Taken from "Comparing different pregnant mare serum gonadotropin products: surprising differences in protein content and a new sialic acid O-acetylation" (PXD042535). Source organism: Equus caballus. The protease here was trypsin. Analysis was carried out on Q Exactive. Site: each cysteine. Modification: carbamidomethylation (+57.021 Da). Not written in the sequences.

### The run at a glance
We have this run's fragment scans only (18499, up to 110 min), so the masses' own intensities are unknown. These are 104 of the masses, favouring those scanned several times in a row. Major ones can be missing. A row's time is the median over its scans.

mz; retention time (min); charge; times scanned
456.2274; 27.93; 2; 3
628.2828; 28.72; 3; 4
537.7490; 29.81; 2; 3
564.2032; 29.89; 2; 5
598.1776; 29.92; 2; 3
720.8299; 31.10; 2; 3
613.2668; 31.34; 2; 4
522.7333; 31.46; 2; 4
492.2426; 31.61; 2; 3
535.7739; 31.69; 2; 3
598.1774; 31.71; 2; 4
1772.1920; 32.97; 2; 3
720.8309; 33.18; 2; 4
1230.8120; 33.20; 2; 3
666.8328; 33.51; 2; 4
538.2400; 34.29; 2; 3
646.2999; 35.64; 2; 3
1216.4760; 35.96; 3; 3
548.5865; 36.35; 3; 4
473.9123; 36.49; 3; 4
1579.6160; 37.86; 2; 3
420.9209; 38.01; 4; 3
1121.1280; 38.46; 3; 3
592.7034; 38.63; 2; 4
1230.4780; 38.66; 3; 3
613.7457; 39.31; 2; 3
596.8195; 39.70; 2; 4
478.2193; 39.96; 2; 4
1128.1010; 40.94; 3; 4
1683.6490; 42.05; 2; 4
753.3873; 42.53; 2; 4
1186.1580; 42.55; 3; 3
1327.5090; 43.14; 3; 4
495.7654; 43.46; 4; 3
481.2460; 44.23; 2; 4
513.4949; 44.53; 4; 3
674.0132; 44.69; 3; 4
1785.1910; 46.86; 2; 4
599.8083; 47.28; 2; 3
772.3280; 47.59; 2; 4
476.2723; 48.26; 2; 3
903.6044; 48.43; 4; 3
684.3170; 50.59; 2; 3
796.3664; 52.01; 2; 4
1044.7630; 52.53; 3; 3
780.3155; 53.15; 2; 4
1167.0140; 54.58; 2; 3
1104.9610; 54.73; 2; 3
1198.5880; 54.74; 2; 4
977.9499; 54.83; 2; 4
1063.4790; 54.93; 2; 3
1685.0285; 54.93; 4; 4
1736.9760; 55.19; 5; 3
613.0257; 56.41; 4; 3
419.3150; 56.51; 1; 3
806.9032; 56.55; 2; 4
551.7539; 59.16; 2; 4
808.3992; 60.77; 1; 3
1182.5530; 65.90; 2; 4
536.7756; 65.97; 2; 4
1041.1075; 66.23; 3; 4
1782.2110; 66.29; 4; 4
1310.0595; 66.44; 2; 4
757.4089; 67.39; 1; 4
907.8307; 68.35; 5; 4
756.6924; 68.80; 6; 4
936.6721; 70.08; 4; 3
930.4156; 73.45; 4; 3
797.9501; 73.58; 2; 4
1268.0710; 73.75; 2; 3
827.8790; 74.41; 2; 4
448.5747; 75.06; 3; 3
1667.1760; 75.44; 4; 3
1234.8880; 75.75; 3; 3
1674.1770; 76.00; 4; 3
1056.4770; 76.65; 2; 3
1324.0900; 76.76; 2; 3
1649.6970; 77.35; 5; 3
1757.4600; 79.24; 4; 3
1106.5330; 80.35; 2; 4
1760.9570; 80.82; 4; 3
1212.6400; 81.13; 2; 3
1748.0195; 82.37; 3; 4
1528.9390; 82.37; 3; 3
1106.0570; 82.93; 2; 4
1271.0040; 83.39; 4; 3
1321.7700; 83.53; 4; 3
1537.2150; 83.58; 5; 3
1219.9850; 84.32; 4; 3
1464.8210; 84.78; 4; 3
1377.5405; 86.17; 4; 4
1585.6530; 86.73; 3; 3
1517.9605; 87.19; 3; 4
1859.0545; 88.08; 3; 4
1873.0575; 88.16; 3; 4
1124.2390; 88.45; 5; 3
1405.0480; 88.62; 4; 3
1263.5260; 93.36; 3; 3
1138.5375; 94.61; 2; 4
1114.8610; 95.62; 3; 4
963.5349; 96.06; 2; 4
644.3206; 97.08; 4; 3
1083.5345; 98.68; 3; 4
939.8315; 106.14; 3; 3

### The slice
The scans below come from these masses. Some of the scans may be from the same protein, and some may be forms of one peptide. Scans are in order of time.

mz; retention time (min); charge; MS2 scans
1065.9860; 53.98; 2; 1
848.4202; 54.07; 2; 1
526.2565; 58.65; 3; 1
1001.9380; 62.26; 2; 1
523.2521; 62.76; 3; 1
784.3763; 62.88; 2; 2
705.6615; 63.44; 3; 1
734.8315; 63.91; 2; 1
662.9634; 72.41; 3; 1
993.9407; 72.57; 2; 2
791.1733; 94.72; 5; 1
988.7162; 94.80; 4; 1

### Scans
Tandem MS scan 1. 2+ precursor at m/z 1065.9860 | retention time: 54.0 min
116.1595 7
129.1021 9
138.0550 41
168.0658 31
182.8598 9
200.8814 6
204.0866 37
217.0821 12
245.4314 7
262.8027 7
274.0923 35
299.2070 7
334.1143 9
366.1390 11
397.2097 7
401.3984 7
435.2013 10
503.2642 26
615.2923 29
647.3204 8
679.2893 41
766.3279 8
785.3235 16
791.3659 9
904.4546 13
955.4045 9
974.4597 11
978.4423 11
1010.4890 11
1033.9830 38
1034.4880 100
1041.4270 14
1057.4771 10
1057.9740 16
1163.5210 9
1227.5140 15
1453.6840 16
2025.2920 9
Fragment ions: y3 = 435.2013, y5 = 679.2893, y6 = 766.3279, y9 = 1041.4270, y10 = 1227.5140, b4 = 503.2642, b6 = 647.3204, b8 = 791.3659, b9 = 904.4546, y1-H2O = 129.1021, y5-CH4SO = 615.2923, y10-CH4SO = 1163.5210, prec-CH4SO 2+ = 1033.9830, prec-NH3 2+ = 1057.4771, prec-NH3 2+ M+1 = 1057.9740
Proposed peptide: KTICGSSGIWSSTSPM(+15.99)CQK
Conf.: very likely, 90%
Source protein: Selectin L (SELL, F7E0Z9)

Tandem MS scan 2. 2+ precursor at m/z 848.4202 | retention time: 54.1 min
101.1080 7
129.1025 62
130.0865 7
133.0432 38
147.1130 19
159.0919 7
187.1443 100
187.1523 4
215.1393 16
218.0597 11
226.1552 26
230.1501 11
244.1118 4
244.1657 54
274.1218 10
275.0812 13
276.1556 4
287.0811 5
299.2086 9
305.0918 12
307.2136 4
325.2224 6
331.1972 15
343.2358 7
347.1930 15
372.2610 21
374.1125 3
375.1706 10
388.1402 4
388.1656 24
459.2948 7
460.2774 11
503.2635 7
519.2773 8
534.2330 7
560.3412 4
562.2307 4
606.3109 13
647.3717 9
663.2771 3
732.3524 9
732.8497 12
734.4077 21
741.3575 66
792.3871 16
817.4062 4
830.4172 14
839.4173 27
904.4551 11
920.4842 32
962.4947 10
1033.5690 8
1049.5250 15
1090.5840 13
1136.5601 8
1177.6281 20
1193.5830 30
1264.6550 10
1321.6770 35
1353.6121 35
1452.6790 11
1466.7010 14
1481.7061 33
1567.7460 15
Fragment ions: y1 = 147.1130, y2 = 244.1657, y3 = 331.1972, y5 = 519.2773, y6 = 606.3109, y7 = 792.3871, y9 = 962.4947, y10 = 1049.5250, y11 = 1136.5601, y12 = 1193.5830, y13 = 1353.6121, y14 = 1466.7010, y15 = 1567.7460, b2 = 230.1501, b3 = 343.2358, b4 = 503.2635, b9 = 904.4551, b14 = 1452.6790, y1-H2O = 129.1025, y1-NH3 = 130.0865, y2-H2O = 226.1552, b3-H2O = 325.2224, a1 = 101.1080, prec-H2O 2+ = 839.4173, int(CGS-H2O) = 287.0811, int(CGS) = 305.0918, int(TIC) = 375.1706, imm(C(cam)) = 133.0432, imm(W) = 159.0919
Proposed peptide: KTICGSSGIWSSTSPK
Conf.: near certain, 99%
Source protein: Selectin L (SELL, F7E0Z9)

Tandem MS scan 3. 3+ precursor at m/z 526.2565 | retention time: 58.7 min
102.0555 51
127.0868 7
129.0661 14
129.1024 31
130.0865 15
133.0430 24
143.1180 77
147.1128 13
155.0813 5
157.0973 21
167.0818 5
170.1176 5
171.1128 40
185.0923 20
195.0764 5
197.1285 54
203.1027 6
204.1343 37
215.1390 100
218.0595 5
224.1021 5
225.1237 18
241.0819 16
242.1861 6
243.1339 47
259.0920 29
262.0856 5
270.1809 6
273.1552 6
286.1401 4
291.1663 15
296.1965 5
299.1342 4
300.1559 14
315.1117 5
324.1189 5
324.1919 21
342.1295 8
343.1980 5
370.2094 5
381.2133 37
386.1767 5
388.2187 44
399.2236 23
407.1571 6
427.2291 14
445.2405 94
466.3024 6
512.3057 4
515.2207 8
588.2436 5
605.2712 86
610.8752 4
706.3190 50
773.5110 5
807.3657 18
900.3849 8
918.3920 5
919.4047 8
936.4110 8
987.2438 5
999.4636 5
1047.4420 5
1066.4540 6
Fragment ions: y1 = 147.1128, y2 = 204.1343, y3 = 291.1663, y4 = 388.2187, y5 = 445.2405, y6 = 605.2712, y7 = 706.3190, y8 = 807.3657, y9 = 936.4110, b2 = 243.1339, b4 = 399.2236, b5 = 512.3057, y1-H2O = 129.1024, y1-NH3 = 130.0865, y3-H2O = 273.1552, y4-H2O = 370.2094, y5-H2O = 427.2291, y6-NH3 = 588.2436, y9-H2O = 918.3920, y10-H2O = 1047.4420, b2-H2O = 225.1237, b3-H2O = 324.1919, b4-H2O = 381.2133, a1 = 102.0555, a2 = 215.1390, int(GP-CO) = 127.0868, int(GI-CO) = 143.1180, int(GP) = 155.0813, int(VG) = 157.0973, int(PS-H2O) = 167.0818, int(GI) = 171.1128, int(PS) = 185.0923, int(TT) = 203.1027, int(CG) = 218.0595, int(EE-H2O) = 241.0819, int(EE) = 259.0920, int(TC) = 262.0856, int(IVG) = 270.1809, int(GPSG) = 299.1342, int(GIE) = 300.1559, int(CGP) = 315.1117, imm(C(cam)) = 133.0430
Proposed peptide: EIVGIEETTCGPSGK
Conf.: near certain, 99%
Source protein: Selectin L (SELL, F7E0Z9)

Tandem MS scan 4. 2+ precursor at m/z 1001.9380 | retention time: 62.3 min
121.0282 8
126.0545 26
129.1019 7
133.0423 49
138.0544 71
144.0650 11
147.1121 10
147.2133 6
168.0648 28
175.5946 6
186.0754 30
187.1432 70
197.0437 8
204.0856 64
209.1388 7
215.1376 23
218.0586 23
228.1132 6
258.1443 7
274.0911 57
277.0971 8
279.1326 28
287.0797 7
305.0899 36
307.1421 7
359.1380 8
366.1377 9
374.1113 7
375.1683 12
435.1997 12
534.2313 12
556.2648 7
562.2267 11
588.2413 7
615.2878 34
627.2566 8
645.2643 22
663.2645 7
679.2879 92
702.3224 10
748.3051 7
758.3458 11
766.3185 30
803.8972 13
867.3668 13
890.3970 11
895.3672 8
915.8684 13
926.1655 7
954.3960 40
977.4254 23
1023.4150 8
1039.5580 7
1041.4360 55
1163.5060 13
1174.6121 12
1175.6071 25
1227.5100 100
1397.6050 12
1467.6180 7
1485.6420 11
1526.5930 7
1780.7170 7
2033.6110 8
Relative to scan 1, this peptide measures about 128.10 Da lighter. Recurring here: that scan's y3, y5, y6, y9 and y10. Moved by the same mass: scan 1's b4 to 375.1683 (b3 here).
Fragment ions: y1 = 147.1121, y3 = 435.1997, y5 = 679.2879, y6 = 766.3185, y7 = 867.3668, y8 = 954.3960, y9 = 1041.4360, y10 = 1227.5100, y12 = 1397.6050, b2 = 215.1376, b3 = 375.1683, y1-H2O = 129.1019, y2-NH3 = 258.1443, y5-CH4SO = 615.2878, y6-CH4SO = 702.3224, y6-H2O = 748.3051, y8-CH4SO = 890.3970, y9-CH4SO = 977.4254, y9-H2O = 1023.4150, y10-CH4SO = 1163.5060, y13-NH3 = 1467.6180, b6-H2O = 588.2413, b7-H2O = 645.2643, b8-H2O = 758.3458, a2 = 187.1432, int(CG) = 218.0586, int(CGS-H2O) = 287.0797, int(CGS) = 305.0899, imm(C(cam)) = 133.0423
Proposed peptide: TICGSSGIWSSTSPM(+15.99)CQK
Conf.: near certain, 99%
Source protein: Selectin L (SELL, F7E0Z9)

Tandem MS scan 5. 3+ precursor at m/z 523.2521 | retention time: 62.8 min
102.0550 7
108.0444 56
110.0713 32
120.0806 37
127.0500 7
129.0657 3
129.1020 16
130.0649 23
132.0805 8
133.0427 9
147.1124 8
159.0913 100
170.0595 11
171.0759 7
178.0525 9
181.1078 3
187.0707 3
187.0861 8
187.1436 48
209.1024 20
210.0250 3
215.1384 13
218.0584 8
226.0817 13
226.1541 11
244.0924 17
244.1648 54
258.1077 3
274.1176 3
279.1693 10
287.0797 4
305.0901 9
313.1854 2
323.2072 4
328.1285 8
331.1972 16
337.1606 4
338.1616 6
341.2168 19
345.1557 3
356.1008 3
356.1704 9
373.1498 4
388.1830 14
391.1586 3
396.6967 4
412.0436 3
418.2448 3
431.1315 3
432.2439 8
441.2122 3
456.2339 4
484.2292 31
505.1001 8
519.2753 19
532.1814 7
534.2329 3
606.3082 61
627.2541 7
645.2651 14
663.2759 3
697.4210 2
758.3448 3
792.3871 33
Relative to scan 2, this peptide measures about 128.09 Da lighter. Shared peaks include scan 2's y1, y2, y3, y5, y6 and y7. Moved by the same mass: that scan's b3 to 215.1384 (b2 here).
Fragment ions: y1 = 147.1124, y2 = 244.1648, y3 = 331.1972, y4 = 432.2439, y5 = 519.2753, y6 = 606.3082, y7 = 792.3871, y7 2+ = 396.6967, b2 = 215.1384, b7 = 663.2759, y1-H2O = 129.1020, y2-H2O = 226.1541, y3-H2O = 313.1854, y7-NH3 2+ = 388.1830, b7-H2O = 645.2651, b8-H2O = 758.3448, a2 = 187.1436, int(CG) = 218.0584, int(WS) = 274.1176, int(CGS-H2O) = 287.0797, int(CGS) = 305.0901, imm(C(cam)) = 133.0427, imm(W) = 159.0913
Proposed peptide: TICGSSGIWSSTSPK
Conf.: near certain, 99%
Source protein: Selectin L (SELL, F7E0Z9)

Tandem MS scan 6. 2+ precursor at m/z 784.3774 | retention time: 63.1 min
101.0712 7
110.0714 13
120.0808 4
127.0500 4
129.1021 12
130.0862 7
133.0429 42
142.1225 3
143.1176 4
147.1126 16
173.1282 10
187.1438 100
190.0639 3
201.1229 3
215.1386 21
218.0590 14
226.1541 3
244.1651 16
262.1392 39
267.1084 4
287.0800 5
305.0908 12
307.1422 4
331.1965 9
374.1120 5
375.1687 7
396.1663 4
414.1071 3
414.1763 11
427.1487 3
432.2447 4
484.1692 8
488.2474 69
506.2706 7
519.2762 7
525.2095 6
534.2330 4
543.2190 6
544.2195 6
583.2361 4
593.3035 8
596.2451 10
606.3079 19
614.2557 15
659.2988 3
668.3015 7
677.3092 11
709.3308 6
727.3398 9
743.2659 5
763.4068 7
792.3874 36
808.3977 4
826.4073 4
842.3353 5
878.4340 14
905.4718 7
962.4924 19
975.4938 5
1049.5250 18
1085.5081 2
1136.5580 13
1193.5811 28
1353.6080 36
Same neutral mass as scan 5, in a different charge state and at about the same time. Shared peaks include that scan's b2, y1, y2, y3, y4, y5, y6 and y7.
Fragment ions: y1 = 147.1126, y2 = 244.1651, y3 = 331.1965, y4 = 432.2447, y5 = 519.2762, y6 = 606.3079, y7 = 792.3874, y8 = 905.4718, y9 = 962.4924, y10 = 1049.5250, y11 = 1136.5580, y12 = 1193.5811, y13 = 1353.6080, y13 2+ = 677.3092, b2 = 215.1386, b3 = 375.1687, y1-H2O = 129.1021, y1-NH3 = 130.0862, y2-H2O = 226.1541, y13-H2O 2+ = 668.3015, b4-H2O = 414.1763, a2 = 187.1438, int(CG-CO) = 190.0639, int(CG) = 218.0590, int(CGS-H2O) = 287.0800, int(CGS) = 305.0908, imm(C(cam)) = 133.0429
Proposed peptide: TICGSSGIWSSTSPK
Conf.: near certain, 99%
Source protein: Selectin L (SELL, F7E0Z9)

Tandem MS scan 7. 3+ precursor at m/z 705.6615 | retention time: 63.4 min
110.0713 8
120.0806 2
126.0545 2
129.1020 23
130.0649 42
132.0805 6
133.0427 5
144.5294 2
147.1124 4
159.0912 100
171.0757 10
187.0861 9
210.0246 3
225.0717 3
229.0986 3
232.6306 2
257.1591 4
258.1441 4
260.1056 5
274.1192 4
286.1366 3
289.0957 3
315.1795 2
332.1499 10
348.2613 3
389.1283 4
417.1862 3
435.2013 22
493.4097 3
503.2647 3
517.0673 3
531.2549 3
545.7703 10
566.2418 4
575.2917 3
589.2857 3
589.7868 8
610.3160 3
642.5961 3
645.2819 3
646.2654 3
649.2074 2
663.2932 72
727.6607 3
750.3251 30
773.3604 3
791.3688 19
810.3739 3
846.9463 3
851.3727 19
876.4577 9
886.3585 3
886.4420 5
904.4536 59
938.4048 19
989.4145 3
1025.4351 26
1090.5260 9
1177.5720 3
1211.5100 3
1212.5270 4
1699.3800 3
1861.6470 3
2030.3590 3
Relative to scan 1, this peptide measures about 15.99 Da lighter. The peaks in common include scan 1's b4, b8, b9 and y3. Shifted by that mass: that scan's y5 to 663.2932, y6 to 750.3251, y9 to 1025.4351, y10 to 1211.5100.
Fragment ions: y1 = 147.1124, y3 = 435.2013, y4 = 566.2418, y5 = 663.2932, y5 2+ = 332.1499, y6 = 750.3251, y7 = 851.3727, y8 = 938.4048, y9 = 1025.4351, y10 = 1211.5100, b4 = 503.2647, b8 = 791.3688, b9 = 904.4536, b10 = 1090.5260, b10 2+ = 545.7703, b11 = 1177.5720, b11 2+ = 589.2857, y1-H2O = 129.1020, y2-H2O = 257.1591, y2-NH3 = 258.1441, y5-NH3 = 646.2654, y7-H2O 2+ = 417.1862, b8-H2O = 773.3604, b9-H2O = 886.4420, a9 = 876.4577, int(PM) = 229.0986, int(IC) = 274.1192, int(TSP) = 286.1366, int(CQ) = 289.0957, int(PMC) = 389.1283, imm(C(cam)) = 133.0427, imm(W) = 159.0912
Proposed peptide: KTICGSSGIWSSTSPMCQK
Conf.: near certain, 99%
Source protein: Selectin L (SELL, F7E0Z9)

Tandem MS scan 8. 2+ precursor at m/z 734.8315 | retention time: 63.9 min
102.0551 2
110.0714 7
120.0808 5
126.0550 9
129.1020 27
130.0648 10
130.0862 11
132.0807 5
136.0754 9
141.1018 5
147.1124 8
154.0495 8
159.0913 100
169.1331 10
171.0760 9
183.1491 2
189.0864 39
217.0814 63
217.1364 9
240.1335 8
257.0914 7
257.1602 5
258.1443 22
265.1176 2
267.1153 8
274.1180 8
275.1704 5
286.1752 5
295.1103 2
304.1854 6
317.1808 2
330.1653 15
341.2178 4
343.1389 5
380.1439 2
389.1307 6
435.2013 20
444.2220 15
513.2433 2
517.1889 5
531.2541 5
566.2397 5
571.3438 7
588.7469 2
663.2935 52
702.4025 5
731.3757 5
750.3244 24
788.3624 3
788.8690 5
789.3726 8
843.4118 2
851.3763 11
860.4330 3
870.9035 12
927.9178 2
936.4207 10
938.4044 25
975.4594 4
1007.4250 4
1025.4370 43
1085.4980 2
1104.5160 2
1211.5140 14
Against scan 7, this peptide measures about 646.31 Da lighter. The peaks in common include that scan's y3, y4, y5, y6, y7, y8, y9 and y10. Shifted by that mass: scan 7's b9 to 258.1443 (b3 here), b10 to 444.2220 (b4 here), b11 to 531.2541 (b5 here).
Fragment ions: y1 = 147.1124, y2 = 275.1704, y3 = 435.2013, y4 = 566.2397, y5 = 663.2935, y6 = 750.3244, y7 = 851.3763, y8 = 938.4044, y9 = 1025.4370, y10 = 1211.5140, b3 = 258.1443, b4 = 444.2220, b5 = 531.2541, y1-H2O = 129.1020, y1-NH3 = 130.0862, y2-H2O = 257.1602, y9-H2O = 1007.4250, b3-H2O = 240.1335, b5-H2O = 513.2433, b8-H2O = 788.3624, int(ST-H2O) = 171.0760, int(ST) = 189.0864, int(WS) = 274.1180, int(PMC) = 389.1307, int(PMCQ) = 517.1889, imm(W) = 159.0913
Proposed peptide: SGIWSSTSPMCQK
Conf.: near certain, 99%
Source protein: Selectin L (SELL, F7E0Z9)

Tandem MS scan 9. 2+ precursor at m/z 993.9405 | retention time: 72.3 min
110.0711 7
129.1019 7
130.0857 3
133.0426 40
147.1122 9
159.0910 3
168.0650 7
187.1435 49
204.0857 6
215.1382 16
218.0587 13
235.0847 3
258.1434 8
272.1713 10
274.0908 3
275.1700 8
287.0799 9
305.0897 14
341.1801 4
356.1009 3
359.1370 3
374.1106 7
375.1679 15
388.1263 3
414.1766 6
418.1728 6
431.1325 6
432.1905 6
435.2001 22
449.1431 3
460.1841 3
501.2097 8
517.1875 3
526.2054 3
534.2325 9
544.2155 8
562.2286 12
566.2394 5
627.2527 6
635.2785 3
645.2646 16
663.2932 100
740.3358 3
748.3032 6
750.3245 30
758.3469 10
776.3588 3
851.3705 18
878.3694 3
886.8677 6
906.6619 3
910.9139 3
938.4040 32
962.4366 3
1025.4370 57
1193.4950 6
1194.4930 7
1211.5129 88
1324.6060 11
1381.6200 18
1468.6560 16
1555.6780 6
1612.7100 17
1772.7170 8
Relative to scan 4, the neutral mass is about 15.99 Da lighter. The peaks in common include that scan's b2, b3, y1 and y3. Shifted by that mass: that scan's y5 to 663.2932, y6 to 750.3245, y7 to 851.3705, y8 to 938.4040, y9 to 1025.4370.
Fragment ions: y1 = 147.1122, y2 = 275.1700, y3 = 435.2001, y4 = 566.2394, y5 = 663.2932, y6 = 750.3245, y7 = 851.3705, y8 = 938.4040, y9 = 1025.4370, y10 = 1211.5129, y12 = 1381.6200, y13 = 1468.6560, y14 = 1555.6780, y15 = 1612.7100, y16 2+ = 886.8677, b2 = 215.1382, b3 = 375.1679, b4 = 432.1905, b8 = 776.3588, b9 = 962.4366, y1-H2O = 129.1019, y1-NH3 = 130.0857, y2-NH3 = 258.1434, y3-NH3 = 418.1728, y10-H2O = 1193.4950, y10-NH3 = 1194.4930, b4-H2O = 414.1766, b5-H2O = 501.2097, b7-H2O = 645.2646, b8-H2O = 758.3469, a2 = 187.1435, int(CG) = 218.0587, int(CGS-H2O) = 287.0799, int(CGS) = 305.0897, int(PMCQ) = 517.1875, imm(C(cam)) = 133.0426, imm(W) = 159.0910
Proposed peptide: TICGSSGIWSSTSPMCQK
Conf.: near certain, 99%
Source protein: Selectin L (SELL, F7E0Z9)

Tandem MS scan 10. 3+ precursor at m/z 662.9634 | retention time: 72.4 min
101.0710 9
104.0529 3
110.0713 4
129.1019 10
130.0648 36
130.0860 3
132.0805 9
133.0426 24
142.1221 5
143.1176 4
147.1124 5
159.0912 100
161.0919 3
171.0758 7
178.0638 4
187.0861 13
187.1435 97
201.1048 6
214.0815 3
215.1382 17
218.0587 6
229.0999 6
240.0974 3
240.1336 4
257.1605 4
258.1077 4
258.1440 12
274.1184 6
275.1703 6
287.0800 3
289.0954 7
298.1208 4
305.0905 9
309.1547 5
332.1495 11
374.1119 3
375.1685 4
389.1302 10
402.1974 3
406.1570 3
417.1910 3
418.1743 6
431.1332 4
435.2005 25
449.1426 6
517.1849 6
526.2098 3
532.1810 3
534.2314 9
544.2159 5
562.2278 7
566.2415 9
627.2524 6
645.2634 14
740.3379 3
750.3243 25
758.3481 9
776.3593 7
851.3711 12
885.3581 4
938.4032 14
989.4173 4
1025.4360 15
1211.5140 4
The same neutral mass as scan 9, at another charge and at about the same time. The peaks in common include that scan's y2, y3, y4, y6, y7, y8, y9 and y10.
Fragment ions: y1 = 147.1124, y2 = 275.1703, y3 = 435.2005, y4 = 566.2415, y5 2+ = 332.1495, y6 = 750.3243, y7 = 851.3711, y8 = 938.4032, y9 = 1025.4360, y10 = 1211.5140, b2 = 215.1382, b3 = 375.1685, b8 = 776.3593, y1-H2O = 129.1019, y1-NH3 = 130.0860, y2-H2O = 257.1605, y2-NH3 = 258.1440, y3-H2O = 417.1910, y3-NH3 = 418.1743, b7-H2O = 645.2634, b8-H2O = 758.3481, a2 = 187.1435, int(PM-CO) = 201.1048, int(CG) = 218.0587, int(PM) = 229.0999, int(IC) = 274.1184, int(CGS-H2O) = 287.0800, int(CQ) = 289.0954, int(CGS) = 305.0905, int(PMC) = 389.1302, int(PMCQ) = 517.1849, imm(Q) = 101.0710, imm(M) = 104.0529, imm(C(cam)) = 133.0426, imm(W) = 159.0912
Proposed peptide: TICGSSGIWSSTSPMCQK
Conf.: near certain, 99%
Source protein: Selectin L (SELL, F7E0Z9)

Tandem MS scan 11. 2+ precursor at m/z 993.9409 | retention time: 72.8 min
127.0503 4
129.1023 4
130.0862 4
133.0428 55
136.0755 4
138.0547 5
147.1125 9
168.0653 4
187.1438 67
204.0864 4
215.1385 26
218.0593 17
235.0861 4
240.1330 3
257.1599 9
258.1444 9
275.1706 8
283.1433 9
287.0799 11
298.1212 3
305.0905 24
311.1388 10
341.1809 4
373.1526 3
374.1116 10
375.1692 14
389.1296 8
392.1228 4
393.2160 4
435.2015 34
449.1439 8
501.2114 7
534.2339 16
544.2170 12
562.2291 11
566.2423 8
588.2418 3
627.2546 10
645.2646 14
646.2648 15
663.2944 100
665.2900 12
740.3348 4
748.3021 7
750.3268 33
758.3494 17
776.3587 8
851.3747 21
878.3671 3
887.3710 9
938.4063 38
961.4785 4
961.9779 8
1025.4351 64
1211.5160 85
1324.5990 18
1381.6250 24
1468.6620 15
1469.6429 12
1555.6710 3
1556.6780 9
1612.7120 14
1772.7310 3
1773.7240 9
Same precursor as scan 9. Shared peaks include that scan's y6, y7, y8, y9, y10, y12, y13 and y15.
Fragment ions: y1 = 147.1125, y2 = 275.1706, y3 = 435.2015, y4 = 566.2423, y5 = 663.2944, y6 = 750.3268, y7 = 851.3747, y8 = 938.4063, y9 = 1025.4351, y10 = 1211.5160, y12 = 1381.6250, y13 = 1468.6620, y15 = 1612.7120, y16 = 1772.7310, b2 = 215.1385, b3 = 375.1692, b8 = 776.3587, y1-H2O = 129.1023, y1-NH3 = 130.0862, y2-H2O = 257.1599, y2-NH3 = 258.1444, y5-NH3 = 646.2648, y16-NH3 2+ = 878.3671, b5-H2O = 501.2114, b6-H2O = 588.2418, b7-H2O = 645.2646, b8-H2O = 758.3494, a2 = 187.1438, int(CG) = 218.0593, int(CGS-H2O) = 287.0799, int(CGS) = 305.0905, int(PMC) = 389.1296, int(CGSS) = 392.1228, imm(C(cam)) = 133.0428
Proposed peptide: TICGSSGIWSSTSPMCQK
Conf.: near certain, 99%
Source protein: Selectin L (SELL, F7E0Z9)

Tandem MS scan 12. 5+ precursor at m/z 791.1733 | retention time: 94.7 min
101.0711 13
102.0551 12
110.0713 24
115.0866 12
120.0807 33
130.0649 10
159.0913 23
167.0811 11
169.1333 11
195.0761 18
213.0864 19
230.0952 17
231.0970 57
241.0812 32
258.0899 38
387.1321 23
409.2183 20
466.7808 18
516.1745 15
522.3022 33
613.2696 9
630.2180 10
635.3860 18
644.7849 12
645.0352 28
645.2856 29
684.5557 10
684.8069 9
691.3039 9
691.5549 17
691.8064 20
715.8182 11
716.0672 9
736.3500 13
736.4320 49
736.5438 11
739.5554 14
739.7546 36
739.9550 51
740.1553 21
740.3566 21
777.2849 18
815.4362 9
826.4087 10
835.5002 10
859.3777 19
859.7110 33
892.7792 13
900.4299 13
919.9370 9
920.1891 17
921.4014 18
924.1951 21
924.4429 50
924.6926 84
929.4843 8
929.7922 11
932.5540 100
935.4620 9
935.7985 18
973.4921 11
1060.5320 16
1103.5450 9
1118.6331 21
Fragment ions: y3 = 409.2183, y4 = 522.3022, y5 = 635.3860, y6 = 736.4320, y7 = 835.5002, y8 = 932.5540, y8 2+ = 466.7808, y9 = 1118.6331, y16 2+ = 929.4843, y23 3+ = 892.7792, y24 3+ = 935.4620, y32 5+ = 739.5554, b4 = 516.1745, b2-H2O = 241.0812, a1 = 102.0551, a2 = 231.0970, int(EPC) = 387.1321, int(PCEEGG) = 630.2180, imm(Q) = 101.0711, imm(H) = 110.0713, imm(F) = 120.0807, imm(W) = 159.0913, y32 5+ M+1 = 739.7546, y32 5+ M+2 = 739.9550, y32 5+ M+3 = 740.1553, y24 3+ M+1 = 935.7985
Proposed peptide: EEPCEEGGFLQSLHTHQDTQGTSHQWPVTILSFR
Conf.: very likely, 90%
Source protein: Myelin regulatory factor (MYRF, A0A9L0SCZ6)

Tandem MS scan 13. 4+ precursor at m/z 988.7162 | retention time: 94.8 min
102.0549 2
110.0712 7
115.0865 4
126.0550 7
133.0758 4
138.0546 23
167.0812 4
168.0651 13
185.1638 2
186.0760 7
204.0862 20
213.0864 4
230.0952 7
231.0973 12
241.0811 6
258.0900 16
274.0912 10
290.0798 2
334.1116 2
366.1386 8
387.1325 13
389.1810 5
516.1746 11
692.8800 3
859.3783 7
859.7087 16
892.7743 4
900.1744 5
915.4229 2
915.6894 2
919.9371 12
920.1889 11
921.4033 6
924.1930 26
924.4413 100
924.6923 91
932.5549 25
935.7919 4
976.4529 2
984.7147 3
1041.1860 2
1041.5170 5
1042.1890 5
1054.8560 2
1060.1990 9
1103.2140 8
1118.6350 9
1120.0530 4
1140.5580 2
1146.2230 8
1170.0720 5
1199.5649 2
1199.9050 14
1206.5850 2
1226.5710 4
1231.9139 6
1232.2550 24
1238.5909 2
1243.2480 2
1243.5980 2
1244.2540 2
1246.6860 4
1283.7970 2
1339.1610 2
Same neutral mass as scan 12, in a different charge state and at about the same time. The peaks in common include scan 12's b4, y8, y9 and y23 3+.
Fragment ions: y8 = 932.5549, y9 = 1118.6350, y10 = 1246.6860, y20 2+ = 1170.0720, y21 2+ = 1238.5909, y23 3+ = 892.7743, y27 3+ = 1041.1860, y28 3+ = 1060.1990, y29 3+ = 1103.2140, y30 3+ = 1146.2230, y31 3+ = 1199.5649, y32 3+ = 1231.9139, y32 4+ = 924.1930, b4 = 516.1746, b2-H2O = 241.0811, a1 = 102.0549, a2 = 231.0973, imm(H) = 110.0712, y32 4+ M+1 = 924.4413, y32 4+ M+2 = 924.6923, y27 3+ M+1 = 1041.5170, y32 3+ M+1 = 1232.2550
Proposed peptide: EEPCEEGGFLQSLHTHQDTQGTSHQWPVTILSFR
Conf.: very likely, 90%
Source protein: Myelin regulatory factor (MYRF, A0A9L0SCZ6)

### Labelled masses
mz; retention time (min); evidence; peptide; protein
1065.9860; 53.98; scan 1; KTICGSSGIWSSTSPM(+15.99)CQK; SELL
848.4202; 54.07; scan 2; KTICGSSGIWSSTSPK; SELL
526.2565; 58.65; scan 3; EIVGIEETTCGPSGK; SELL
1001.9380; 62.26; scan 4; TICGSSGIWSSTSPM(+15.99)CQK; SELL
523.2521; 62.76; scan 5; TICGSSGIWSSTSPK; SELL
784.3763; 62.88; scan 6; TICGSSGIWSSTSPK; SELL
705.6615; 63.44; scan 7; KTICGSSGIWSSTSPMCQK; SELL
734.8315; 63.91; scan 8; SGIWSSTSPMCQK; SELL
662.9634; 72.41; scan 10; TICGSSGIWSSTSPMCQK; SELL
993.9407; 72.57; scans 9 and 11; TICGSSGIWSSTSPMCQK; SELL
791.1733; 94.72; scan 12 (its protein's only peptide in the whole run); EEPCEEGGFLQSLHTHQDTQGTSHQWPVTILSFR; MYRF (rests on one peptide)
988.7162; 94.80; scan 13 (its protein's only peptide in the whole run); EEPCEEGGFLQSLHTHQDTQGTSHQWPVTILSFR; MYRF (rests on one peptide)

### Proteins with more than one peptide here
- Scans 1, 2, 3, 4, 5, 6, 7, 8, 9, 10 and 11: 6 peptides of Selectin L (SELL, F7E0Z9). These scans cover residues 232-246, 300-315 and 424-442 of its 532 residues.